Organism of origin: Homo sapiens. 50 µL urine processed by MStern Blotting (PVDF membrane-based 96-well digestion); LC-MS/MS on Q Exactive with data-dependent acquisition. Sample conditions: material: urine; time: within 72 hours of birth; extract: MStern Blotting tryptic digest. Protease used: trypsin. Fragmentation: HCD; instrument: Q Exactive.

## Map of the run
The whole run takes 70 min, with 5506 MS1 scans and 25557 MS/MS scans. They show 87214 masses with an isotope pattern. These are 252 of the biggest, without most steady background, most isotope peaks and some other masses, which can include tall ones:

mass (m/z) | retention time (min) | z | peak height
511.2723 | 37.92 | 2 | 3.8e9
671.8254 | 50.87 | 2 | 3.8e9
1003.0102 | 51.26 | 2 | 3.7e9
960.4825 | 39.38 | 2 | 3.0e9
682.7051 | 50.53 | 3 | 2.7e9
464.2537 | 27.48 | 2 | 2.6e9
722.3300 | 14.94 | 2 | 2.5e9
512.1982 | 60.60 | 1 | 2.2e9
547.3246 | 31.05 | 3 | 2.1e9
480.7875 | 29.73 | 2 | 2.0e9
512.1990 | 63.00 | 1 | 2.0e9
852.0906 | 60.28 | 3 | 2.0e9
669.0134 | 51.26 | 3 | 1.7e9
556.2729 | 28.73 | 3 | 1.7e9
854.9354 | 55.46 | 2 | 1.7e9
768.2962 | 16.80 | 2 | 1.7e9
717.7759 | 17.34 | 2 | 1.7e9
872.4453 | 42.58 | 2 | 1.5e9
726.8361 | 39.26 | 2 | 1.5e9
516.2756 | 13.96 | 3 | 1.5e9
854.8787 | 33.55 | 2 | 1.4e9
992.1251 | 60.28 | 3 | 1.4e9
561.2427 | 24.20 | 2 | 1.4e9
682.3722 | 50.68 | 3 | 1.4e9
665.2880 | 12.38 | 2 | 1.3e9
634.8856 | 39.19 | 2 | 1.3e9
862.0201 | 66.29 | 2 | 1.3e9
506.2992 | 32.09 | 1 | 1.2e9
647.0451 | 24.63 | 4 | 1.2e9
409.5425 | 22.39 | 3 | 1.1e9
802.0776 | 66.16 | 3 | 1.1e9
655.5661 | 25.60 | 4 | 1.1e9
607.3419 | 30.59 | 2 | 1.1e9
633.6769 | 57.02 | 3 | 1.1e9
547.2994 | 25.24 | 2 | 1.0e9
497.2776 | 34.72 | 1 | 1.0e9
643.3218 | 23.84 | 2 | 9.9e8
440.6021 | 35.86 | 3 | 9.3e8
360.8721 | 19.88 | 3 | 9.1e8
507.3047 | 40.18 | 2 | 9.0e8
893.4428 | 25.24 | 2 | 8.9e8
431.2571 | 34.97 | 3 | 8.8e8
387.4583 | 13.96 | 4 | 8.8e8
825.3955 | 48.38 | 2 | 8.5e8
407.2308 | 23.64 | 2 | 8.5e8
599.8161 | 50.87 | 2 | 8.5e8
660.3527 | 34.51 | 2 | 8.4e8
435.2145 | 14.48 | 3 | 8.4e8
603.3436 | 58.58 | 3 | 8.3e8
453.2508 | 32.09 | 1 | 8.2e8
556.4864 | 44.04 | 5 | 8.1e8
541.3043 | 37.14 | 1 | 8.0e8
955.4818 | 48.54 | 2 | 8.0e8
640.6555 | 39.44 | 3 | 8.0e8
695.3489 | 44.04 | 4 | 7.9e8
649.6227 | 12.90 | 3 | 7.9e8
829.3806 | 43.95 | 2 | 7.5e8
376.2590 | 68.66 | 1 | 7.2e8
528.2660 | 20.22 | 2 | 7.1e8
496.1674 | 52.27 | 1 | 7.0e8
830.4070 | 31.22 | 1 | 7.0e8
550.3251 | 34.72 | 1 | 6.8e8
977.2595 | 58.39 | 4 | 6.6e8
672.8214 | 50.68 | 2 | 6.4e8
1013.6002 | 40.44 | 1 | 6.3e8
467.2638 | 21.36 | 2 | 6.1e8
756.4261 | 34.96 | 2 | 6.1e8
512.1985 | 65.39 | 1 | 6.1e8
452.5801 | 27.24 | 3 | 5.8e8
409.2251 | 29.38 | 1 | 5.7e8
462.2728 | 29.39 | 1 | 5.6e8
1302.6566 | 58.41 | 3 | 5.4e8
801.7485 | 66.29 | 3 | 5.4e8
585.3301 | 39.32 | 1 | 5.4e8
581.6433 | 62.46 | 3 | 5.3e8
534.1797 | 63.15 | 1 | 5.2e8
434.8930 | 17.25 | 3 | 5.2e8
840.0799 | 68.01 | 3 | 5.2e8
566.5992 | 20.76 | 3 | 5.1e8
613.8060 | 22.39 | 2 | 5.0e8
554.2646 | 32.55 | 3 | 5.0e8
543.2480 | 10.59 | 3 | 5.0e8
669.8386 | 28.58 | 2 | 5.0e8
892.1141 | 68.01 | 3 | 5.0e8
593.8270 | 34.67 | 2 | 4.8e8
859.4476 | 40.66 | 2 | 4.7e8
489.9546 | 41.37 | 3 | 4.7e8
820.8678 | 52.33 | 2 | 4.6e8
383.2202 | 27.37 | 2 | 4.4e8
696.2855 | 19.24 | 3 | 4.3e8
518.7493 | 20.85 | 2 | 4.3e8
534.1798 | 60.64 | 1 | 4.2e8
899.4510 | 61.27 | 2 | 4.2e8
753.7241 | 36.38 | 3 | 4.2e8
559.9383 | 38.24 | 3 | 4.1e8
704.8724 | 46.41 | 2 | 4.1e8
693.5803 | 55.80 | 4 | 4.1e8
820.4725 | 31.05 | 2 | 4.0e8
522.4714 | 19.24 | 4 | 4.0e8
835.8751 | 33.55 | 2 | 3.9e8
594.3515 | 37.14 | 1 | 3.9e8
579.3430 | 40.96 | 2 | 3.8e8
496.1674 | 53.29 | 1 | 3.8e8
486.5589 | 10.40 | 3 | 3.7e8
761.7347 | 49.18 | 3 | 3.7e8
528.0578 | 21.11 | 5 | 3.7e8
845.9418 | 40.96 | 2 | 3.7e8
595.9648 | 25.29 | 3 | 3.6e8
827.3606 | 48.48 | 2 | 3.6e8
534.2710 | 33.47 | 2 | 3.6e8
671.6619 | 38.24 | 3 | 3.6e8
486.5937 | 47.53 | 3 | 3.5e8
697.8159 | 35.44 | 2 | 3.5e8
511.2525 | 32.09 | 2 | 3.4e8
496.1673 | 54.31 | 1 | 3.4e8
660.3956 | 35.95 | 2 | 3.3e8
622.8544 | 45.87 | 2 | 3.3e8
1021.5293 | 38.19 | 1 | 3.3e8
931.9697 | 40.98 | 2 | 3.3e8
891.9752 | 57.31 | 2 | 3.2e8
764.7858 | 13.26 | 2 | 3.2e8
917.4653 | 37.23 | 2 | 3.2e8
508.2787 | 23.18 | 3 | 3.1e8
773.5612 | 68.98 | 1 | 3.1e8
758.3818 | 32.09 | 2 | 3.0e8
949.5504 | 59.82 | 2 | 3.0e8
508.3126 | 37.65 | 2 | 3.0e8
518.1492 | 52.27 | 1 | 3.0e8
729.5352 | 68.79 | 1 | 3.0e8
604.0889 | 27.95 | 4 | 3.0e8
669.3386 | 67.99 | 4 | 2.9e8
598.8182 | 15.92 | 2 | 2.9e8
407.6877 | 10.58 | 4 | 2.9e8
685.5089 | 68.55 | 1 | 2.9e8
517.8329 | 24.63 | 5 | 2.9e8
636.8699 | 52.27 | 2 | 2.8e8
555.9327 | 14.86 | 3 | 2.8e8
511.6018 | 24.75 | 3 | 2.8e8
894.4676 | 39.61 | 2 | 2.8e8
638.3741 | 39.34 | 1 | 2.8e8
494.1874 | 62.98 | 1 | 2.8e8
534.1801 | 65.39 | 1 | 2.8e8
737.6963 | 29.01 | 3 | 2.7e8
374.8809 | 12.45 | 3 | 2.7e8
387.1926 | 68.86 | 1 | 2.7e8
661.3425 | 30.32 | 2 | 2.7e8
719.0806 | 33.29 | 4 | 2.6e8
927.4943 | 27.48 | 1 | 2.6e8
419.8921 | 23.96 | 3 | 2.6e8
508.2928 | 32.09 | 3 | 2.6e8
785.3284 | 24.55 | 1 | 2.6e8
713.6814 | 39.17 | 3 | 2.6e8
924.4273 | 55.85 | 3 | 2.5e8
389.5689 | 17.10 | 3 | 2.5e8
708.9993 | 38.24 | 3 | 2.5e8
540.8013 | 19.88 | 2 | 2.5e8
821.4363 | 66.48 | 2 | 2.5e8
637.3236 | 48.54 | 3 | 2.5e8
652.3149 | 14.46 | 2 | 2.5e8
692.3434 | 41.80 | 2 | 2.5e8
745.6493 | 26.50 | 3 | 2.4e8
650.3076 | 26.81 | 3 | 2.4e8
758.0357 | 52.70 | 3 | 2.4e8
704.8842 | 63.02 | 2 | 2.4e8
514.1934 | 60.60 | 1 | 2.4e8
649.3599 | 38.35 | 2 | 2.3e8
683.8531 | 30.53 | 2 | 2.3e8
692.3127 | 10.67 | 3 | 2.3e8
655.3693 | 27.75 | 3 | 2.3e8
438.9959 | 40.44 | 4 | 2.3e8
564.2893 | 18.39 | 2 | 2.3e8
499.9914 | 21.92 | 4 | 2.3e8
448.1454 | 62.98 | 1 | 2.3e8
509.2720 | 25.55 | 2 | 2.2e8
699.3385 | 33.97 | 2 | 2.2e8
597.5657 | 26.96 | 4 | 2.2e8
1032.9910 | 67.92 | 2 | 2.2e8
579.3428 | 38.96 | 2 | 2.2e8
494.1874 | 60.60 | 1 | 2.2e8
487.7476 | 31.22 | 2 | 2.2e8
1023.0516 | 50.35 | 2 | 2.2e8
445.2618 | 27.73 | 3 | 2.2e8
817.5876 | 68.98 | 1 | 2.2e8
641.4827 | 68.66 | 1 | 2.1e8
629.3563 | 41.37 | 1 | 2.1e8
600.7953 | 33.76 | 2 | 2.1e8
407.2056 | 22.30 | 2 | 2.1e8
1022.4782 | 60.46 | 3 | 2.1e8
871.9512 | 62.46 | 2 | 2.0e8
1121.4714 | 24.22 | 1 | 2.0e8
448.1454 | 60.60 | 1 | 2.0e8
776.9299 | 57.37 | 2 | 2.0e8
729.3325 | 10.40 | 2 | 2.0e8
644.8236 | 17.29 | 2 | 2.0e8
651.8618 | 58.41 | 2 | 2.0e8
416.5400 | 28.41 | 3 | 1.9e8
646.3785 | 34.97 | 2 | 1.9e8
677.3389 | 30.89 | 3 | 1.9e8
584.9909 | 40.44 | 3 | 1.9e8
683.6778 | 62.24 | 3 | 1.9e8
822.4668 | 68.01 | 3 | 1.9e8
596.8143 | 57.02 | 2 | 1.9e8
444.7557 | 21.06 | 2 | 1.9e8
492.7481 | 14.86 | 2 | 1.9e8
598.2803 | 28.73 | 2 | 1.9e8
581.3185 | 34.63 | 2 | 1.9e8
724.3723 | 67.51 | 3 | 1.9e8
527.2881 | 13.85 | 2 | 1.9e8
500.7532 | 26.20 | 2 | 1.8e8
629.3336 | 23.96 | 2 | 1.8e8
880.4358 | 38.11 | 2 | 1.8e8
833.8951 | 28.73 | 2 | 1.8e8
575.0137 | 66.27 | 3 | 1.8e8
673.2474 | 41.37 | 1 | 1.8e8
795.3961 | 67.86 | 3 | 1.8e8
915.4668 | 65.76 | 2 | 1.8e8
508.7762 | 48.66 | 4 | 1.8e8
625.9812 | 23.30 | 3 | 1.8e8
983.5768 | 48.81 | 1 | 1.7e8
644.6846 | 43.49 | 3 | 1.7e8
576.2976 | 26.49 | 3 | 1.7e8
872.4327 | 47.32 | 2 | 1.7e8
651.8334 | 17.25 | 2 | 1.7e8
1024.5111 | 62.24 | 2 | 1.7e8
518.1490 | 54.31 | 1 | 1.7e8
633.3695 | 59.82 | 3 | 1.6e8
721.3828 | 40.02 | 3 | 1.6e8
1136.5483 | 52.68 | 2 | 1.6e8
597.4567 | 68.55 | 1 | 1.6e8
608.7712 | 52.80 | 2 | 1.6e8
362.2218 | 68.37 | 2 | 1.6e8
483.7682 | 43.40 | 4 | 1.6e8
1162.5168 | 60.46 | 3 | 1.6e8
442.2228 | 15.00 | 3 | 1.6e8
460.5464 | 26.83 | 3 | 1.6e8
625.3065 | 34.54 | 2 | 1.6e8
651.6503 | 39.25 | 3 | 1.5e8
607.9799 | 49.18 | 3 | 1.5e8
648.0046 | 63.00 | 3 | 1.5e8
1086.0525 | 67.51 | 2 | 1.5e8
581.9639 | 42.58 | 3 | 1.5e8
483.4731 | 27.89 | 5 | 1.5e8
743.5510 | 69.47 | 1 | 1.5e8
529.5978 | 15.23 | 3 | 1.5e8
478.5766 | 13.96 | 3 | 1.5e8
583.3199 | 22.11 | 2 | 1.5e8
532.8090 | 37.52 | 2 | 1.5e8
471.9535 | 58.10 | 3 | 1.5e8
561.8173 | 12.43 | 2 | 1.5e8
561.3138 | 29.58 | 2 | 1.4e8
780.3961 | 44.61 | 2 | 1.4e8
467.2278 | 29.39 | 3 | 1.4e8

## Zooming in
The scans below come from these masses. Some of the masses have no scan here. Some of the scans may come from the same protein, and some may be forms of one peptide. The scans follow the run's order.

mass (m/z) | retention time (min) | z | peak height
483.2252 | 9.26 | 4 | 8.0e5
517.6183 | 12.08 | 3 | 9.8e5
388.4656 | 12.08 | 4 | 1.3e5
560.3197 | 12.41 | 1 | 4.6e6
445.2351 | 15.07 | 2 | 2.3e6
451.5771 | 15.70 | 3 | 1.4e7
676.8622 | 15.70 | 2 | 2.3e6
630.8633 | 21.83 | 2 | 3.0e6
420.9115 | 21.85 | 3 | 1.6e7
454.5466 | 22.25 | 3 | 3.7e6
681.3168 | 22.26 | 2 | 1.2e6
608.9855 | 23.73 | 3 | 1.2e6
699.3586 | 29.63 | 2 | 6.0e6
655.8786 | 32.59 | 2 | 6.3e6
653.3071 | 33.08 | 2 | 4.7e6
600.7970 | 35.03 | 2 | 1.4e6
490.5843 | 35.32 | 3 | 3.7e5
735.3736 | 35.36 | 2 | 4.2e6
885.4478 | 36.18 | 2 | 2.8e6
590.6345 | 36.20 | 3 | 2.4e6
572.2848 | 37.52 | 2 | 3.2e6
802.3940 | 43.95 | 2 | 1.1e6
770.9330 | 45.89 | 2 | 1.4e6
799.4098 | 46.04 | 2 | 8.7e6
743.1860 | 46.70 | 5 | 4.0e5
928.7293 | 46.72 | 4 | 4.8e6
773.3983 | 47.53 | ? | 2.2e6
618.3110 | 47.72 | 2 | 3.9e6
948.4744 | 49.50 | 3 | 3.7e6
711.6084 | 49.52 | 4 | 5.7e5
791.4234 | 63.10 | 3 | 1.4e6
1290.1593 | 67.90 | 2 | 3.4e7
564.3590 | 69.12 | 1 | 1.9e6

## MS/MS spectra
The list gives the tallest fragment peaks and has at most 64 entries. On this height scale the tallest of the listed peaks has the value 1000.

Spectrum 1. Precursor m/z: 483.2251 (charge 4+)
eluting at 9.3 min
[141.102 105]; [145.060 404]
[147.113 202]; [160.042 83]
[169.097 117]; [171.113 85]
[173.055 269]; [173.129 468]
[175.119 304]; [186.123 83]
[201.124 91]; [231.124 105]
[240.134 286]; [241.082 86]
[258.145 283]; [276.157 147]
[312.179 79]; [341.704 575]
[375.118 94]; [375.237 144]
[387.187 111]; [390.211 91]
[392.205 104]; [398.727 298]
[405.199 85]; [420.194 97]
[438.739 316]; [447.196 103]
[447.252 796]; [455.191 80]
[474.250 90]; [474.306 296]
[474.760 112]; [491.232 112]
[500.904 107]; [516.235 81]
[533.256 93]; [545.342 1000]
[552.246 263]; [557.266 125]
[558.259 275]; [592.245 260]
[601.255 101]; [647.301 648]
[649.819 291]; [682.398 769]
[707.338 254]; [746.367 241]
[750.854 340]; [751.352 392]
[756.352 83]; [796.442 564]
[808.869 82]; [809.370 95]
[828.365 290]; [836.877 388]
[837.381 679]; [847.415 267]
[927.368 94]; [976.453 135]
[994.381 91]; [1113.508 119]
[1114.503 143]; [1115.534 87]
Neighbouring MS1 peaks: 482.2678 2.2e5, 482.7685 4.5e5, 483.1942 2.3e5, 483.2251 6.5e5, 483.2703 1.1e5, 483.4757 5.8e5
Best match: GSLGDSDGKHETVNQEEK, probability 0.99
From: Ephrin-B1 (EFNB1, P98172)
Interpreted peaks:
147.113 y1
276.157 y2
405.199 y3
533.256 y4
647.301 y5
746.367 y6
847.415 y7
976.453 y8
1113.508 y9
557.266 y9 2+
649.819 y11 2+
707.338 y12 2+
750.854 y13 2+
500.904 y13 3+
836.877 y15 2+
558.259 y15 3+
145.060 b2
258.145 b3
552.246 b16 3+
387.187 y3-H2O
516.235 y4-NH3
828.365 y15-NH3 2+
240.134 b3-H2O
375.118 int(GDSD)
751.352 y13 2+ 13C
837.381 y15 2+ 13C
1114.503 y9 13C

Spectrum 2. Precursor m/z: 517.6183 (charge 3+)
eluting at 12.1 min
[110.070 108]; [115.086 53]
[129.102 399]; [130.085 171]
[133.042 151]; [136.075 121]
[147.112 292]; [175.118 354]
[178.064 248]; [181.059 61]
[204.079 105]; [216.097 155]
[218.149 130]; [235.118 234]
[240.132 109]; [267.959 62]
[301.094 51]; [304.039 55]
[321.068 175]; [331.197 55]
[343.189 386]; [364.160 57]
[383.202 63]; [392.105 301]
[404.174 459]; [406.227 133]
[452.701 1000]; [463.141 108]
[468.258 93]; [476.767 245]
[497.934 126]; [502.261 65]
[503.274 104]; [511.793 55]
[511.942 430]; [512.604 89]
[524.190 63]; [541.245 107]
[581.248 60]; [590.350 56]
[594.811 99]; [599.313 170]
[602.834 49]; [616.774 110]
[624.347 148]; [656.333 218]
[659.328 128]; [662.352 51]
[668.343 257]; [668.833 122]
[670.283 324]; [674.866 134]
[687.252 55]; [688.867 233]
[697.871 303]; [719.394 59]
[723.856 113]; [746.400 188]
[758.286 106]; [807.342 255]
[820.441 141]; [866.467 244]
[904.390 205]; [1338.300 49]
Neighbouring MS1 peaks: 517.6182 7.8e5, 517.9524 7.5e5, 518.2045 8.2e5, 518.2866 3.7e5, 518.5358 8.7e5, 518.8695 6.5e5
Best match: RAATERPLGPPTER, probability 0.99
From: Nidogen-1 (NID1, P14543)
Interpreted peaks:
175.118 y1
502.261 y4
599.313 y5
656.333 y6
866.467 y8
511.793 y9 2+
662.352 y12 2+
697.871 y13 2+
343.189 b6 2+
476.767 b9 2+
624.347 b12 2+
688.867 b13 2+
503.274 y9-NH3 2+
383.202 b4-NH3
668.343 b6-NH3
468.258 b9-NH3 2+
511.942 parent-NH3 3+
Further peaks fit a co-eluting peptide: C[Carbamidomethyl]C[Carbamidomethyl]AAADPHEC[Carbamidomethyl]YAK, 3+, precursor 518.20. Ions: y1 147.112, y2 218.149, b2 321.068, b3 392.105, b4 463.141, y4 541.245, y5 670.283, y6 807.342, y7 904.390

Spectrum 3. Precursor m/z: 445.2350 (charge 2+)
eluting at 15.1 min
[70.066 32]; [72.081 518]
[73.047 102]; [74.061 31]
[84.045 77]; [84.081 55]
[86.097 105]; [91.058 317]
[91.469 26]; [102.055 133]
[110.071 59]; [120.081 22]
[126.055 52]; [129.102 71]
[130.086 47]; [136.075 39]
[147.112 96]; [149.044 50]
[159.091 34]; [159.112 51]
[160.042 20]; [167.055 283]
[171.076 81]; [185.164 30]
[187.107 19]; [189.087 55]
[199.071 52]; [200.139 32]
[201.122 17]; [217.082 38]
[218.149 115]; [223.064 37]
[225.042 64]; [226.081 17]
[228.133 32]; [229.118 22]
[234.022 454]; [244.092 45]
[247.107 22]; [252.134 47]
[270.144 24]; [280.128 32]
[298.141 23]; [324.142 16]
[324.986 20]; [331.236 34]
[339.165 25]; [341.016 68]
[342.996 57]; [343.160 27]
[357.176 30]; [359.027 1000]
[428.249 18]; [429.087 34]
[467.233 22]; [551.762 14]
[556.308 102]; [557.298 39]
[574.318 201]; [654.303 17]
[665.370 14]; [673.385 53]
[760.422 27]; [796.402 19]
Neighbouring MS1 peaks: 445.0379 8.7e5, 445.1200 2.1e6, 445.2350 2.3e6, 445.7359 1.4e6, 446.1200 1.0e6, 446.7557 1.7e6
Best match: ESVENLAK, probability 0.99
From: Nidogen-1 (NID1, P14543)
Interpreted peaks:
147.112 y1
218.149 y2
331.236 y3
574.318 y5
673.385 y6
760.422 y7
217.082 b2
129.102 y1-H2O
130.086 y1-NH3
200.139 y2-H2O
201.122 y2-NH3
428.249 y4-NH3
556.308 y5-H2O
557.298 y5-NH3
199.071 b2-H2O
298.141 b3-H2O
654.303 b6-H2O
102.055 a1
189.087 a2
339.165 int(ENL-H2O)
343.160 int(VEN)
357.176 int(ENL)
72.081 V immonium
84.045 E-H2O immonium
84.081 K-NH3 immonium
86.097 L/I immonium

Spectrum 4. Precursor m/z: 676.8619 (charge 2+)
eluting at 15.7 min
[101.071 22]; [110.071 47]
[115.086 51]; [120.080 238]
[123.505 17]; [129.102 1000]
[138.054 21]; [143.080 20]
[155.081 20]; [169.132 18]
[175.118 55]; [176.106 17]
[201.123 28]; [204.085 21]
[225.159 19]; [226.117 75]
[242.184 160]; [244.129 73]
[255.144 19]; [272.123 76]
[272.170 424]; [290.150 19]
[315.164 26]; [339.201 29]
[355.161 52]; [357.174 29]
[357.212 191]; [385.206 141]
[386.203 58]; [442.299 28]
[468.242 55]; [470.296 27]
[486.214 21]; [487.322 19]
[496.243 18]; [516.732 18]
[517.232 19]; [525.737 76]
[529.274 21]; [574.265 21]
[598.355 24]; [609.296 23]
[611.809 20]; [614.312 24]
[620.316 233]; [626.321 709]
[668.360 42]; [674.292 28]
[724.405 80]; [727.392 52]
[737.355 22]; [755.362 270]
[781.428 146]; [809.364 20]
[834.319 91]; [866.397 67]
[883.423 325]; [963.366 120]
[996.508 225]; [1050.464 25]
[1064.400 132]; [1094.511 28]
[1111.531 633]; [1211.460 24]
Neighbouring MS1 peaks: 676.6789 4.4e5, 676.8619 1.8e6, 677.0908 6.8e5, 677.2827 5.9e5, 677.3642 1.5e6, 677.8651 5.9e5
Best match: LKDLQEPQEPR, probability 0.99
From: Guanylin (GUCA2A, Q02747)
Interpreted peaks:
175.118 y1
272.170 y2
529.274 y4
626.321 y5
755.362 y6
883.423 y7
996.508 y8
1111.531 y9
620.316 y10 2+
242.184 b2
357.212 b3
470.296 b4
598.355 b5
727.392 b6
255.144 y2-NH3
609.296 y5-NH3
737.355 y6-H2O
866.397 y7-NH3
1094.511 y9-NH3
611.809 y10-NH3 2+
225.159 b2-NH3
339.201 b3-H2O
468.242 b8-NH3 2+
442.299 a4
226.117 int(PQ)
244.129 int(KD)
355.161 int(QEP)
357.174 int(DLQ)
486.214 int(DLQE)
101.071 Q immonium

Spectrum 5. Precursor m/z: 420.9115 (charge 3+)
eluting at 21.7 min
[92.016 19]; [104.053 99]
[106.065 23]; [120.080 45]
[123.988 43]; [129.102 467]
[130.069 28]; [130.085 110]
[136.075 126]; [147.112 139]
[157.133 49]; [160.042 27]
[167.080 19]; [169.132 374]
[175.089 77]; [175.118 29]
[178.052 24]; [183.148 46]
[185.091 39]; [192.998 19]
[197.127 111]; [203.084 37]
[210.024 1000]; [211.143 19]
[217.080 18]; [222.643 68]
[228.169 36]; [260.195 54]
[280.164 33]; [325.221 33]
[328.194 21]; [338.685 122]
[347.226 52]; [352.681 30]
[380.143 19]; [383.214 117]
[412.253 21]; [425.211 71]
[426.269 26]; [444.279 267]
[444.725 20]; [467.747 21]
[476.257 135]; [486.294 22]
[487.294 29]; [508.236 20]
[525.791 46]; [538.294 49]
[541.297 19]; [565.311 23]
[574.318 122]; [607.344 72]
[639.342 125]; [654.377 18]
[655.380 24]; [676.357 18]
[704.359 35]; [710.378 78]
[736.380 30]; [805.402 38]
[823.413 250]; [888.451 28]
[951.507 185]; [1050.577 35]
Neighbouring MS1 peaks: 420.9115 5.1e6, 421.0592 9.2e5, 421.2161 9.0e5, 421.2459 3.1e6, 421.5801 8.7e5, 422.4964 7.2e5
Best match: LPVKSEYPSIK, probability 0.99
From: NPC intracellular cholesterol transporter 2 (NPC2, P61916)
Interpreted peaks:
147.112 y1
260.195 y2
347.226 y3
444.279 y4
222.643 y4 2+
607.344 y5
736.380 y6
823.413 y7
951.507 y8
476.257 y8 2+
1050.577 y9
525.791 y9 2+
574.318 y10 2+
383.214 y10 3+
211.143 b2
654.377 b6
129.102 y1-H2O
130.085 y1-NH3
426.269 y4-H2O
805.402 y7-H2O
467.747 y8-NH3 2+
565.311 y10-H2O 2+
183.148 a2
325.221 int(PVK)
380.143 int(SEY)
412.253 int(PVKS)
508.236 int(KSEY)
541.297 int(PVKSE)
704.359 int(PVKSEY)
136.075 Y immonium

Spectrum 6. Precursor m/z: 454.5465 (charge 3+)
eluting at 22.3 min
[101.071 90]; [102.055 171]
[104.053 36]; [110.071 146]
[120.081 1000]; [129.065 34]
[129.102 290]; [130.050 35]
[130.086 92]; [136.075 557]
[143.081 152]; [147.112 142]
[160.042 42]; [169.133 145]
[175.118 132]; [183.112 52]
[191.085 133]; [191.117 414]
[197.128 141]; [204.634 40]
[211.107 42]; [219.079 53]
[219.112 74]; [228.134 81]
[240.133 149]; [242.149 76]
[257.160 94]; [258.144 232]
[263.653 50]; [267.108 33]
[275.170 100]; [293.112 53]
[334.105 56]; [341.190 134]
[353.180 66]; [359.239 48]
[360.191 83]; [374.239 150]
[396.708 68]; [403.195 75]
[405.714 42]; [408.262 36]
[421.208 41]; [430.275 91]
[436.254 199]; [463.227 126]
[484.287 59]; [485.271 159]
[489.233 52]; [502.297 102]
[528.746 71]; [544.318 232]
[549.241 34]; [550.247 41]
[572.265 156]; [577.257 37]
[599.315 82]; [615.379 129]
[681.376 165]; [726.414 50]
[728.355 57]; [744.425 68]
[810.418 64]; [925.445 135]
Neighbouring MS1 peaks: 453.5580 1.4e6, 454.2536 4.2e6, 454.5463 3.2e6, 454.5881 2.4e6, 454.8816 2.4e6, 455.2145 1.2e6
Best match: AFSMDEHNAALR, probability 0.99
From: G-protein coupled receptor family C group 5 member B (GPRC5B, Q9NZH0)
Interpreted peaks:
175.118 y1
359.239 y3
430.275 y4
544.318 y5
681.376 y6
341.190 y6 2+
810.418 y7
405.714 y7 2+
925.445 y8
463.227 y8 2+
528.746 y9 2+
572.265 y10 2+
219.112 b2
396.708 y7-H2O 2+
191.117 a2
143.081 int(AA)
191.085 int(SM-CO)
219.079 int(SM)
267.108 int(EH)
334.105 int(SMD)
102.055 E immonium
104.053 M immonium
110.071 H immonium
120.081 F immonium

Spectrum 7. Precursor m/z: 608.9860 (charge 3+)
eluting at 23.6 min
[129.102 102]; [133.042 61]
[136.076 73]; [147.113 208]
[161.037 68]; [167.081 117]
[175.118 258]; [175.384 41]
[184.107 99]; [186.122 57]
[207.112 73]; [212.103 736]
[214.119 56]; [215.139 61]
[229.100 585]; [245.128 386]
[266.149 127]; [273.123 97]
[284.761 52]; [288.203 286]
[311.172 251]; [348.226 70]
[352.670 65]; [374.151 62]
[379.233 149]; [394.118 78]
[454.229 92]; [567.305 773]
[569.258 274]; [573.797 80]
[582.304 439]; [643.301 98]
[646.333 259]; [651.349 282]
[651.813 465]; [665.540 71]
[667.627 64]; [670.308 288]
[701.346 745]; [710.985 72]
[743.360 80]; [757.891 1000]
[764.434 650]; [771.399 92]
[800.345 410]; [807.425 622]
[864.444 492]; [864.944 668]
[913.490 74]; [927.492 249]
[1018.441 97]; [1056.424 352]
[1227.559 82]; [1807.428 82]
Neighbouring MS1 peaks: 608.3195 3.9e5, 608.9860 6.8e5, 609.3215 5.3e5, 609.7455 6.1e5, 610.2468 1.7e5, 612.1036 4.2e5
Best match: PNVLVTC[Carbamidomethyl]NRPEQEIR, probability 0.99
From: Ephrin-B1 (EFNB1, P98172)
Interpreted peaks:
175.118 y1
288.203 y2
771.399 y6
927.492 y7
651.813 y10 2+
701.346 y11 2+
757.891 y12 2+
807.425 y13 2+
864.444 y14 2+
212.103 b2
311.172 b3
643.301 y10-NH3 2+
184.107 a2
186.122 int(NV-CO)
214.119 int(NV)
133.042 C(cam) immonium
864.944 y14 2+ 13C

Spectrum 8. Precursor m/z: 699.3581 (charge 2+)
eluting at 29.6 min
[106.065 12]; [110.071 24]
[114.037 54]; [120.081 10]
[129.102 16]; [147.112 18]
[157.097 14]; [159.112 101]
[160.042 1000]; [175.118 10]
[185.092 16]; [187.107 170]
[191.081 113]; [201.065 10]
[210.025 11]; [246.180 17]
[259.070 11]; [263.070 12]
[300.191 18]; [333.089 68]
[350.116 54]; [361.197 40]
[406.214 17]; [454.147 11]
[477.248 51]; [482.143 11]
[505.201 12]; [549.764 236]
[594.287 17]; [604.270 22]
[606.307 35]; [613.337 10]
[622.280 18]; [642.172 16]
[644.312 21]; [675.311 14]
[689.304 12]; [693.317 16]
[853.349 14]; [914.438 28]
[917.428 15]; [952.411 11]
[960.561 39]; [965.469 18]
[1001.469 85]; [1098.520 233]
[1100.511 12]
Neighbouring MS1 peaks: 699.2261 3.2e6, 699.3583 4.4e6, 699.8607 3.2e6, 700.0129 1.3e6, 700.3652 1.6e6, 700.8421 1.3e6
Best match: SVLYLPGDFVC[Carbamidomethyl]K, probability 0.85
From: Cyclic nucleotide-gated channel beta-3 (CNGB3, Q9NQW8)
Interpreted peaks:
147.112 y1
406.214 y3
1098.520 y9
549.764 y9 2+
606.307 y10 2+
187.107 b2
300.191 b3
129.102 y1-H2O
159.112 a2
120.081 F immonium

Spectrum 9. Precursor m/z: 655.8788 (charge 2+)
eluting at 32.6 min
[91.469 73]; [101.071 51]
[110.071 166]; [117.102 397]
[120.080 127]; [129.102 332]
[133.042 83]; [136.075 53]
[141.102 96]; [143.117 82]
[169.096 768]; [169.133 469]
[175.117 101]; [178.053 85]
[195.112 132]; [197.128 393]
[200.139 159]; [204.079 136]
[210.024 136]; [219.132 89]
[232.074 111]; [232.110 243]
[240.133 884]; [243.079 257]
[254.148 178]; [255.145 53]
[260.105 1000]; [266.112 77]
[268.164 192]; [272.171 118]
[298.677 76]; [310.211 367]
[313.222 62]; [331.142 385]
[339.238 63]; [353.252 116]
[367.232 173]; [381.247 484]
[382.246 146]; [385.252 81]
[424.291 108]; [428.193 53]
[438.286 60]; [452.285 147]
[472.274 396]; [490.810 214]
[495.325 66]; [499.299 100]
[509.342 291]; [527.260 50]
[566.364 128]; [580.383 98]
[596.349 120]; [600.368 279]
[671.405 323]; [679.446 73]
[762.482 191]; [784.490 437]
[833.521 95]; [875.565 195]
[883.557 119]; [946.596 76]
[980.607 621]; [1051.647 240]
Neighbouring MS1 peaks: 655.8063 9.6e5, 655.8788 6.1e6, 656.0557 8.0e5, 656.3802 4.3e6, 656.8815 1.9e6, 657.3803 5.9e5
Best match: VC[Carbamidomethyl]APVLAKPGVIS, probability 0.99
From: Collagen alpha-3(VI) chain (COL6A3, P12111)
Interpreted peaks:
219.132 y2
472.274 y5
600.368 y6
671.405 y7
784.490 y8
883.557 y9
980.607 y10
490.810 y10 2+
1051.647 y11
260.105 b2
331.142 b3
428.193 b4
527.260 b5
232.110 a2
254.148 int(PGV)
268.164 int(APV)
310.211 int(PVL)
313.222 int(LAK)
367.232 int(PGVI)
381.247 int(APVL)
382.246 int(KPGV)
509.342 int(PVLAK)
133.042 C(cam) immonium

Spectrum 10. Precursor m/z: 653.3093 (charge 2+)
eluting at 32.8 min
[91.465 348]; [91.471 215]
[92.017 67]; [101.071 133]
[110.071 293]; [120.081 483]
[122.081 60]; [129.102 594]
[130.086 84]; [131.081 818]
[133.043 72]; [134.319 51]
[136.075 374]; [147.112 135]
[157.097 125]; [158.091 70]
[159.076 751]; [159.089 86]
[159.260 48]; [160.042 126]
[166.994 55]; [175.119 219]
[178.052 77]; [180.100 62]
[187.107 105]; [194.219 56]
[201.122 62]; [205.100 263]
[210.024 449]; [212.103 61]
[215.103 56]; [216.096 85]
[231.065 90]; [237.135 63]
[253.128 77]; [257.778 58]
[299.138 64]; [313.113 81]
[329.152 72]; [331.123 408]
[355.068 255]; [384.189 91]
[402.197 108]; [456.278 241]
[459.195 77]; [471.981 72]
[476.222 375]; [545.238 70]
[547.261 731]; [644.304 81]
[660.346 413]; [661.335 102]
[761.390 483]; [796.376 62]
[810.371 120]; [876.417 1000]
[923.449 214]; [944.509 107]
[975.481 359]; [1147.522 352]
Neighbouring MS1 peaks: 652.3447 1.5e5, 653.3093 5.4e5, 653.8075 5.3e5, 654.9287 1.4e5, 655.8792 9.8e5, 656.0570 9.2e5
Best match: SAGDVDTLAFD[Dehydrated]GR, probability 0.85
From: Agrin (AGRN, O00468)
Interpreted peaks:
175.119 y1
329.152 y3
476.222 y4
547.261 y5
660.346 y6
761.390 y7
876.417 y8
975.481 y9
1147.522 y11
159.076 b2
216.096 b3
331.123 b4
158.091 y1-NH3
459.195 y4-NH3
313.113 b4-H2O
131.081 a2
644.304 parent-H2O 2+
187.107 int(DV-CO)
215.103 int(DV)
120.081 F immonium

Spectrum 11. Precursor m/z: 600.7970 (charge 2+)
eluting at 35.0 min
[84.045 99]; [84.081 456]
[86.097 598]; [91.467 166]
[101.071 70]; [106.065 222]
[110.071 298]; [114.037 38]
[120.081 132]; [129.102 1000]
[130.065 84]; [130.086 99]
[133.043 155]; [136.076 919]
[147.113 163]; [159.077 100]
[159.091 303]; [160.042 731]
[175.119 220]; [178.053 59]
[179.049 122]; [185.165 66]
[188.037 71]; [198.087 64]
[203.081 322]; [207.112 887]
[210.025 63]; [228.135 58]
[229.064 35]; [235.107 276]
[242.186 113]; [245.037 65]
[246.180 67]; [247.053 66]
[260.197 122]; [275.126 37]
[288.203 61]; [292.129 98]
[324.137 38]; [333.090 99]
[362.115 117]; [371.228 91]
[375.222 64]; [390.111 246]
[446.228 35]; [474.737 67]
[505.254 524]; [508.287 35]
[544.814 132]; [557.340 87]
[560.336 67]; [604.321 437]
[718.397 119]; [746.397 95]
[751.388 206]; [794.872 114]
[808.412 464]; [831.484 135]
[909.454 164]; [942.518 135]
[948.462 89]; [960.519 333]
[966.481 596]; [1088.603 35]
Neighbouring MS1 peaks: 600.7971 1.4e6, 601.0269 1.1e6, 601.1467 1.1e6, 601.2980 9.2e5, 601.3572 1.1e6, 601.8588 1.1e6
Best match: AYGTGFVGC[Carbamidomethyl]LR, probability 0.99
From: Agrin (AGRN, O00468)
Interpreted peaks:
175.119 y1
288.203 y2
505.254 y4
604.321 y5
751.388 y6
808.412 y7
909.454 y8
966.481 y9
235.107 b2
292.129 b3
446.228 y8-H2O 2+
948.462 y9-H2O
474.737 y9-H2O 2+
207.112 a2
159.077 int(GT)
86.097 L/I immonium
120.081 F immonium
133.043 C(cam) immonium
136.076 Y immonium
Further peaks fit a co-eluting peptide: LKELTLEDLK, 2+, precursor 601.35. Ions: y1 147.113, b2 242.186, y2 260.197, b3 371.228, y3 375.222, y6 718.397, y7 831.484, b8 942.518, y8 960.519

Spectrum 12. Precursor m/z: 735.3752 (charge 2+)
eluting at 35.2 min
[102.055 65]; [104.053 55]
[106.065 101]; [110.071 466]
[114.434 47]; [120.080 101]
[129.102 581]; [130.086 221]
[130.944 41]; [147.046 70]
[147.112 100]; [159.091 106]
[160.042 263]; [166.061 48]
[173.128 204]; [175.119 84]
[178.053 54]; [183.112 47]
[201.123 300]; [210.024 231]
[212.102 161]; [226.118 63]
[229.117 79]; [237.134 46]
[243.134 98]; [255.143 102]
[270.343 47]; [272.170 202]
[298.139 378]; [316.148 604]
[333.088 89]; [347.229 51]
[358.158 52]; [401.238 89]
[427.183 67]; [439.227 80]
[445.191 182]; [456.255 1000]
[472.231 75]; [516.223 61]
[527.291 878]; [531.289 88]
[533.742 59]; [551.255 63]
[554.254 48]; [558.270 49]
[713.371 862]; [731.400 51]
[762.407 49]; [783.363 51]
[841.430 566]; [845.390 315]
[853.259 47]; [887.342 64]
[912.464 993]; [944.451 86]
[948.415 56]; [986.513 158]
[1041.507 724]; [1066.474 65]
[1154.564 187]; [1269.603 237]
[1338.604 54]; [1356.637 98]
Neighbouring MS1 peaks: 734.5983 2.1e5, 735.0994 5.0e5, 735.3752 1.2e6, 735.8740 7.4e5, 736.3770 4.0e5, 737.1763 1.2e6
Best match: LSDLEAQWAPSPR, probability 0.99
From: Guanylate cyclase activator 2B (GUCA2B, Q16661)
Interpreted peaks:
175.119 y1
272.170 y2
456.255 y4
527.291 y5
713.371 y6
841.430 y7
912.464 y8
1041.507 y9
1269.603 y11
1356.637 y12
201.123 b2
316.148 b3
558.270 b5
255.143 y2-NH3
439.227 y4-NH3
183.112 b2-H2O
298.139 b3-H2O
173.128 a2
229.117 int(DL)
243.134 int(LE)
358.158 int(DLE)
445.191 int(SDLE)
102.055 E immonium
159.091 W immonium

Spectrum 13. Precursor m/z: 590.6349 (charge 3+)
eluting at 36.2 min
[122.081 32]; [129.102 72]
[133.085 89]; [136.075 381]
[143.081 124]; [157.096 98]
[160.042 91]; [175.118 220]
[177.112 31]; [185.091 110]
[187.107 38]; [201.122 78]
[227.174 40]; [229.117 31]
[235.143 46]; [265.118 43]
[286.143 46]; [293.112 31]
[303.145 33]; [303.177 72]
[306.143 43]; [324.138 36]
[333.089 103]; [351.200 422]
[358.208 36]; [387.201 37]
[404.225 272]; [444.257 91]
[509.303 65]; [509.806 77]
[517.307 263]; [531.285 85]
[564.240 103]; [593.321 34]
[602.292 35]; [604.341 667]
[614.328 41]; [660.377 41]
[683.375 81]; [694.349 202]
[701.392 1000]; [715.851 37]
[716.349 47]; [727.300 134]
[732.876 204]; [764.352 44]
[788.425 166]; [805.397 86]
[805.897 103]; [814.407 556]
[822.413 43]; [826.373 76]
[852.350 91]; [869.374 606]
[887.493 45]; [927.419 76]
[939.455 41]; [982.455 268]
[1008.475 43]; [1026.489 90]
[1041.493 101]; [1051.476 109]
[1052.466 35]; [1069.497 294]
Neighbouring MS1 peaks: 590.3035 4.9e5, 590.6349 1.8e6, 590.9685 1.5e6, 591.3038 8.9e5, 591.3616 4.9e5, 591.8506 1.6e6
Best match: [Carbamyl]-VYYREDLSPSITQR, probability 0.85
From: Nidogen-1 (NID1, P14543)
Interpreted peaks:
175.118 y1
303.177 y2
404.225 y3
517.307 y4
604.341 y5
701.392 y6
351.200 y6 2+
788.425 y7
732.876 y12 2+
814.407 y13 2+
143.081 b1
306.143 b2
869.374 b6
982.455 b7
1069.497 b8
387.201 y3-NH3
683.375 y6-H2O
805.397 y13-H2O 2+
805.897 y13-NH3 2+
852.350 b6-NH3
1051.476 b8-H2O
1052.466 b8-NH3
1041.493 a8
157.096 int(SP-CO)
185.091 int(SP)
201.122 int(LS)
229.117 int(DL)
564.240 int(YRED)
136.075 Y immonium

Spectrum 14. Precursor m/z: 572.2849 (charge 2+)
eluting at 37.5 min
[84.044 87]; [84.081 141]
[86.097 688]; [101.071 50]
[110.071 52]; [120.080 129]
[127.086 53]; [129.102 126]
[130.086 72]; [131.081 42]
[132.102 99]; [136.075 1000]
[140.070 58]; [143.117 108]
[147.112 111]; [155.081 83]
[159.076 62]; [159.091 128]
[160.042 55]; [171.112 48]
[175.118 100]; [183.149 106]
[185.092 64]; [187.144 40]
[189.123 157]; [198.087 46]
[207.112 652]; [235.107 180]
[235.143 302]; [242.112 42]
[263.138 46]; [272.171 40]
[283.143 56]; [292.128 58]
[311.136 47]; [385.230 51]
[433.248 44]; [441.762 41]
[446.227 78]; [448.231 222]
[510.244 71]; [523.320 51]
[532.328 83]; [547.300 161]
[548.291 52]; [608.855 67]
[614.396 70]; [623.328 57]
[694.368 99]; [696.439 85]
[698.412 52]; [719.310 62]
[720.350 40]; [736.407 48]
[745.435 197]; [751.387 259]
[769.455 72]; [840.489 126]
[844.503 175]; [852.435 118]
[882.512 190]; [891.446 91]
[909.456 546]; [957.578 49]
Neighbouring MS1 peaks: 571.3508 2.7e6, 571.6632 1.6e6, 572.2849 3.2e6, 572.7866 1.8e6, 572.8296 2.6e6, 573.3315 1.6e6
Compared with scan 11, the neutral mass is about 57.02 Da lighter. Shared peaks include that scan's b2, b3 and y1. Moved by the same mass: scan 11's y4 to 448.231, y5 to 547.300, y6 to 694.368, y7 to 751.387, y8 to 852.435.
Best match: AYGTGFVGCLR, probability 0.99
From: Agrin (AGRN, O00468)
Interpreted peaks:
175.118 y1
448.231 y4
547.300 y5
694.368 y6
751.387 y7
852.435 y8
909.456 y9
235.107 b2
292.128 b3
891.446 y9-H2O
446.227 y9-H2O 2+
207.112 a2
131.081 int(GT-CO)
159.076 int(GT)
86.097 L/I immonium
120.080 F immonium
136.075 Y immonium

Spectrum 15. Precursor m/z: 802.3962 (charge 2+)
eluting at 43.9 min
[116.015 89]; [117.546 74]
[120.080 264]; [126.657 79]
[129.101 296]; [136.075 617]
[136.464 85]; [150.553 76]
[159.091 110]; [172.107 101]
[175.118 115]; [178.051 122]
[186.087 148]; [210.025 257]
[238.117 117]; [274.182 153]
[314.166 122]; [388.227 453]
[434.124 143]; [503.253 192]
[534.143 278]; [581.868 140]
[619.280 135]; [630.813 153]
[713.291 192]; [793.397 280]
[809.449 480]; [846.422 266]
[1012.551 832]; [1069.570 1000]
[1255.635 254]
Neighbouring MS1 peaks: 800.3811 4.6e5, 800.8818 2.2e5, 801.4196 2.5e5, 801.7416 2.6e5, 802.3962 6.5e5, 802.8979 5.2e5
Best match: YGQGEGPIWLDNVR, probability 0.99
From: Lysyl oxidase homolog 4 (LOXL4, Q96JB6)
Interpreted peaks:
175.118 y1
274.182 y2
388.227 y3
503.253 y4
1012.551 y8
1069.570 y9
1255.635 y11
186.087 int(GQ)
136.075 Y immonium
159.091 W immonium

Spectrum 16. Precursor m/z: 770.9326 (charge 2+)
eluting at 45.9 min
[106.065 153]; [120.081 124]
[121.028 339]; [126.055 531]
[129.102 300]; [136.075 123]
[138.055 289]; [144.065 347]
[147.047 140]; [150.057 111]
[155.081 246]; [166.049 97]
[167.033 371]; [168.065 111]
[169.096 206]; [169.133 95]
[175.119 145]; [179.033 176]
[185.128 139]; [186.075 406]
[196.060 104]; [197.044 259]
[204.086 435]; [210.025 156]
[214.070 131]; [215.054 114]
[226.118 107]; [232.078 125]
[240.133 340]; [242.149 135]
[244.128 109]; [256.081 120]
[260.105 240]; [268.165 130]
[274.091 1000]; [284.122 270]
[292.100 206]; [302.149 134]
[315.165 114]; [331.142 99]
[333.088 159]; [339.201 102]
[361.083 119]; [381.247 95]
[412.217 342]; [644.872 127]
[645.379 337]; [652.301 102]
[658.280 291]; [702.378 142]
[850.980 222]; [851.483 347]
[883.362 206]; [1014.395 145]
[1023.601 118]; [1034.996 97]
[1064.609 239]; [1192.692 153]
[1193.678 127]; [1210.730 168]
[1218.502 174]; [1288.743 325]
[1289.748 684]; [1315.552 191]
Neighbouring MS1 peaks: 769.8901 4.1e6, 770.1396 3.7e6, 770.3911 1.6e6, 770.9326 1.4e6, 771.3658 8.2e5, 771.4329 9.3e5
Best match: not identified

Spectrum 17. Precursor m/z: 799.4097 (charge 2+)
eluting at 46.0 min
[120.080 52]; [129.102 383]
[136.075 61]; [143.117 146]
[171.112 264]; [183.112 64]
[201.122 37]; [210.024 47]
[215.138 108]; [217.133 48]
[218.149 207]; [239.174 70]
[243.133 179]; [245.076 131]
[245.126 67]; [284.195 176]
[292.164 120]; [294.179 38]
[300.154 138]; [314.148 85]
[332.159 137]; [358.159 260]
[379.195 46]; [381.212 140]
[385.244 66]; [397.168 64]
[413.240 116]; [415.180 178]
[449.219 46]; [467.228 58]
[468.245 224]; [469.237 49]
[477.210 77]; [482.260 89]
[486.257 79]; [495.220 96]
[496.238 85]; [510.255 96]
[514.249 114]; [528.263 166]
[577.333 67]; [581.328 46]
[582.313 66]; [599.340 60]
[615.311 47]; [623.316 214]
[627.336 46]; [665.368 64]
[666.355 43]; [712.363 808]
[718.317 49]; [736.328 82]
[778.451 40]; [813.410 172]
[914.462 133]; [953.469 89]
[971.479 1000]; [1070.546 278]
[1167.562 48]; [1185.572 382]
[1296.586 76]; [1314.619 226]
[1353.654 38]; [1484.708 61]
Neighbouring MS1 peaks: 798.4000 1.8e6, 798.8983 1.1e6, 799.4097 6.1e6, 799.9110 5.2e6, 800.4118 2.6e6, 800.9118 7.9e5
Best match: LGLEDVGTTPFSYKA, probability 0.99
From: Nidogen-1 (NID1, P14543)
Interpreted peaks:
218.149 y2
381.212 y3
468.245 y4
615.311 y5
712.363 y6
813.410 y7
914.462 y8
971.479 y9
1070.546 y10
1185.572 y11
1314.619 y12
1484.708 y14
171.112 b2
284.195 b3
413.240 b4
528.263 b5
627.336 b6
201.122 y2-NH3
449.219 y8-NH3 2+
953.469 y9-H2O
1167.562 y11-H2O
510.255 b5-H2O
143.117 a2
385.244 a4
599.340 a6
215.138 int(LE-CO)
217.133 int(PF-CO)
243.133 int(LE)
245.076 int(ED)
245.126 int(PF)
292.164 int(YK)
300.154 int(GLE)
314.148 int(PFS-H2O)
332.159 int(PFS)
358.159 int(LED)
379.195 int(SYK)
415.180 int(GLED)
495.220 int(PFSY)
623.316 int(PFSYK)
120.080 F immonium
136.075 Y immonium

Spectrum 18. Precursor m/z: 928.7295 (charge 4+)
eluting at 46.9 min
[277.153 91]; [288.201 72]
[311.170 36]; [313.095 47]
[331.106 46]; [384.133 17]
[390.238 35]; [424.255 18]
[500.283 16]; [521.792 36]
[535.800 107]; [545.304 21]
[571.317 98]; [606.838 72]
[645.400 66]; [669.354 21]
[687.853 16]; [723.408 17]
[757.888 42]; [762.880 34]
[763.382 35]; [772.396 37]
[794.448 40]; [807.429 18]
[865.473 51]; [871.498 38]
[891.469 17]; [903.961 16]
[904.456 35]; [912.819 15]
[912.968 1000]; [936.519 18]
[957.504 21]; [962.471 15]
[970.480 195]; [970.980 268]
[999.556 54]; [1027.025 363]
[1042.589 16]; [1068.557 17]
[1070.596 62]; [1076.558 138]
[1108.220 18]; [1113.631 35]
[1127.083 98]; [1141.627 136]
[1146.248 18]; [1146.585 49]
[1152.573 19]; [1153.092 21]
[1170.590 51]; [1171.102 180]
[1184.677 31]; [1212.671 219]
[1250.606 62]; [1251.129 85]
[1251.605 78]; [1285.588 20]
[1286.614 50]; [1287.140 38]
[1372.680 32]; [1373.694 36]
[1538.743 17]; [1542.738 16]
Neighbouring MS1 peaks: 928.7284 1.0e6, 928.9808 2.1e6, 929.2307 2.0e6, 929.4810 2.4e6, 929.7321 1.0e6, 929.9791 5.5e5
Against scan 7, the neutral mass is about 1886.95 Da heavier. Recurring here: that scan's y2, y12 2+ and y13 2+.
Best match: LYLVRPEQAAAC[Carbamidomethyl]STVLDPNVLVTC[Carbamidomethyl]NRPEQEIR, probability 0.99
From: Ephrin-B1 (EFNB1, P98172)
Interpreted peaks:
288.201 y2
545.304 y4
757.888 y12 2+
807.429 y13 2+
912.968 y15 2+
970.480 y16 2+
1027.025 y17 2+
1076.558 y18 2+
1127.083 y19 2+
1170.590 y20 2+
1250.606 y21 2+
1108.220 y29 3+
277.153 b2
390.238 b3
645.400 b5
871.498 b7
999.556 b8
500.283 b8 2+
1070.596 b9
535.800 b9 2+
1141.627 b10
571.317 b10 2+
1212.671 b11
606.838 b11 2+
1372.680 b12
1285.588 y10-NH3
903.961 y15-H2O 2+
904.456 y15-NH3 2+
1113.631 a10
1184.677 a11
311.170 int(PNV)
424.255 int(PNVL)
970.980 y16 2+ 13C
1373.694 b12 13C

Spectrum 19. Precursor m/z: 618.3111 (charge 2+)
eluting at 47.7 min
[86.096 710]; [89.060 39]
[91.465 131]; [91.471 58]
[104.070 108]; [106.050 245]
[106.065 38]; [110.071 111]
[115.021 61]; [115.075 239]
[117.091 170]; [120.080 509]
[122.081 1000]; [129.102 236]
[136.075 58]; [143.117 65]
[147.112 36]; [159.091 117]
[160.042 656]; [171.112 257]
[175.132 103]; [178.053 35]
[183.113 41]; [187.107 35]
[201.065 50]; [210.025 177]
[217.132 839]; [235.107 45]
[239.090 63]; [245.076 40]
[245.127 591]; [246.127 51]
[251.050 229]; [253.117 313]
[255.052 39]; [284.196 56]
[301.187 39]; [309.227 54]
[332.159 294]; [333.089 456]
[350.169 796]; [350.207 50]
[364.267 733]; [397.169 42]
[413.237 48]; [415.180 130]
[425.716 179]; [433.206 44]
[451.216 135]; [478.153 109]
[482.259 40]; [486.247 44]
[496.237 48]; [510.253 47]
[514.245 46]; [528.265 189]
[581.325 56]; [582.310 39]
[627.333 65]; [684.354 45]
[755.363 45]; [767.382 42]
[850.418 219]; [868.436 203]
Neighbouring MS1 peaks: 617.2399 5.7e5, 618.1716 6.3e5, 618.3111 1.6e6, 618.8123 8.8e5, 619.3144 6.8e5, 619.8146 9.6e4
Compared with scan 17, the neutral mass is about 362.20 Da lighter. The peaks in common include that scan's b2, b3, b4, b5 and b6. Shifted by that mass: that scan's y4 to 106.050 (y1 here), y5 to 253.117 (y2 here), y6 to 350.169 (y3 here), y7 to 451.216 (y4 here).
Best match: LGLEDVGTTPFS, probability 0.99
From: Nidogen-1 (NID1, P14543)
Interpreted peaks:
106.050 y1
253.117 y2
350.169 y3
451.216 y4
171.112 b2
284.196 b3
413.237 b4
528.265 b5
627.333 b6
684.354 b7
235.107 y2-H2O
332.159 y3-H2O
433.206 y4-H2O
510.253 b5-H2O
767.382 b8-H2O
868.436 b9-H2O
143.117 a2
415.180 int(GLED)
86.096 L/I immonium
120.080 F immonium

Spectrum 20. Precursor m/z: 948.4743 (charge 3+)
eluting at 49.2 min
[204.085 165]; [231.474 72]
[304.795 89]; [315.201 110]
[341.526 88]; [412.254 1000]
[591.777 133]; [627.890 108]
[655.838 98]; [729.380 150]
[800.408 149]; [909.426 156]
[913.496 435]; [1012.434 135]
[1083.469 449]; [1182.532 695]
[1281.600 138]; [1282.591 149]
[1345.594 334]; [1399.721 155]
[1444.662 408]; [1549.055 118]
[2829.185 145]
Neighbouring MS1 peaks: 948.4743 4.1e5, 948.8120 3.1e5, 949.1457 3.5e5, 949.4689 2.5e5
Best match: FYDRSDIDAVYVTTNGIIATSEPPAK, probability 0.90
From: Nidogen-1 (NID1, P14543)
Interpreted peaks:
315.201 y3
412.254 y4
729.380 y7
800.408 y8
913.496 y9
1399.721 y14
1012.434 b8
1083.469 b9
1182.532 b10
591.777 b10 2+
1345.594 b11
1444.662 b12
909.426 b16 2+

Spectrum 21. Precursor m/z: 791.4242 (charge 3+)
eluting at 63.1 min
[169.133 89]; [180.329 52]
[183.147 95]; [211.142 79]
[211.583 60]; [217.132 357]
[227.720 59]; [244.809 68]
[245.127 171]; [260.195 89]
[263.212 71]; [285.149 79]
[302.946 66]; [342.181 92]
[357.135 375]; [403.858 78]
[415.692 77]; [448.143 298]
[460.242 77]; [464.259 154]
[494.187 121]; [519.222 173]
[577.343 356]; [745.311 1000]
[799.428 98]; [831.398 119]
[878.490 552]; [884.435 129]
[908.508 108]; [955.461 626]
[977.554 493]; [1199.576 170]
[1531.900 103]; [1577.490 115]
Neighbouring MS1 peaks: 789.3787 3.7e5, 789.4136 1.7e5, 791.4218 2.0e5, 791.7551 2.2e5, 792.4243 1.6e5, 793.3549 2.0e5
Best match: AVVHGILMGVPVPFPIPEPDGCK, probability 0.90
From: NPC intracellular cholesterol transporter 2 (NPC2, P61916)
Interpreted peaks:
519.222 y5
745.311 y7
955.461 y9
1199.576 y11
464.259 b5
577.343 b6
878.490 b9
977.554 b10
183.147 int(PI-CO)
211.142 int(PI)
217.132 int(PF-CO)
245.127 int(PF)
342.181 int(PFP)

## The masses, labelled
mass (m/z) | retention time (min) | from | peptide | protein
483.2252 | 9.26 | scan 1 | GSLGDSDGKHETVNQEEK | EFNB1
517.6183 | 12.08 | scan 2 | RAATERPLGPPTER | NID1
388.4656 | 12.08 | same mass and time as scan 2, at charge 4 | RAATERPLGPPTER | NID1
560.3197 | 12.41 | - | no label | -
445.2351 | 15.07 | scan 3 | ESVENLAK | NID1
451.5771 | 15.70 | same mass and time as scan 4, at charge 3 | LKDLQEPQEPR | GUCA2A
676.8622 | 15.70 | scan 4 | LKDLQEPQEPR | GUCA2A
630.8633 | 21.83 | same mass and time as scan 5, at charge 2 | LPVKSEYPSIK | NPC2
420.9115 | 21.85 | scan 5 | LPVKSEYPSIK | NPC2
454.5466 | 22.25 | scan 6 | AFSMDEHNAALR | GPRC5B
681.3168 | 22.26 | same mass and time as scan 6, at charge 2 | AFSMDEHNAALR | GPRC5B
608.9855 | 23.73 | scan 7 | PNVLVTC[Carbamidomethyl]NRPEQEIR | EFNB1
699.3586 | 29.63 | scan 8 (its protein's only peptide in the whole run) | SVLYLPGDFVC[Carbamidomethyl]K | CNGB3 (rests on one peptide)
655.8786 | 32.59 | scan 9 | VC[Carbamidomethyl]APVLAKPGVIS | COL6A3
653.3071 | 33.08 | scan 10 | SAGDVDTLAFD[Dehydrated]GR | AGRN
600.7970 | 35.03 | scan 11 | AYGTGFVGC[Carbamidomethyl]LR | AGRN
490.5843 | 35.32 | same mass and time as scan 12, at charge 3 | LSDLEAQWAPSPR | GUCA2B
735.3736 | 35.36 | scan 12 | LSDLEAQWAPSPR | GUCA2B
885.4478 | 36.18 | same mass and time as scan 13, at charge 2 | [Carbamyl]-VYYREDLSPSITQR | NID1
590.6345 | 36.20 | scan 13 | [Carbamyl]-VYYREDLSPSITQR | NID1
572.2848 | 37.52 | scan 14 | AYGTGFVGCLR | AGRN
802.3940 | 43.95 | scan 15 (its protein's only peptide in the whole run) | YGQGEGPIWLDNVR | LOXL4 (rests on one peptide)
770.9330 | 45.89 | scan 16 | no label | -
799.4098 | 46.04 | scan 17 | LGLEDVGTTPFSYKA | NID1
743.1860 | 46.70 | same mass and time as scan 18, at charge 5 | LYLVRPEQAAAC[Carbamidomethyl]STVLDPNVLVTC[Carbamidomethyl]NRPEQEIR | EFNB1
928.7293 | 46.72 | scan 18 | LYLVRPEQAAAC[Carbamidomethyl]STVLDPNVLVTC[Carbamidomethyl]NRPEQEIR | EFNB1
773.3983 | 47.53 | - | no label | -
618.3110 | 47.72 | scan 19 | LGLEDVGTTPFS | NID1
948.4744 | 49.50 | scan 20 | FYDRSDIDAVYVTTNGIIATSEPPAK | NID1
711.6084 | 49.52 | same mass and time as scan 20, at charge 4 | FYDRSDIDAVYVTTNGIIATSEPPAK | NID1
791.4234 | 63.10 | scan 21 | AVVHGILMGVPVPFPIPEPDGCK | NPC2
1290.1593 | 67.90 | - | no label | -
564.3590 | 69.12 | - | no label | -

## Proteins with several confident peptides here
- Scans 1, 7 and 18: 3 peptides of Ephrin-B1 (EFNB1, P98172). These scans cover residues 78-109 and 200-217 of its 346 residues.
- Scans 2, 3, 13, 17, 19 and 20: 6 peptides of Nidogen-1 (NID1, P14543). These scans cover residues 65-90, 120-133, 244-251, 303-317 and 336-349 of its 1247 residues.
- Scans 5 and 21: 2 peptides of NPC intracellular cholesterol transporter 2 (NPC2, P61916). These scans cover residues 72-94 and 113-123 of its 151 residues.
- Scans 10, 11 and 14: 2 peptides of Agrin (AGRN, O00468). These scans cover residues 1864-1876 and 2031-2041 of its 2068 residues.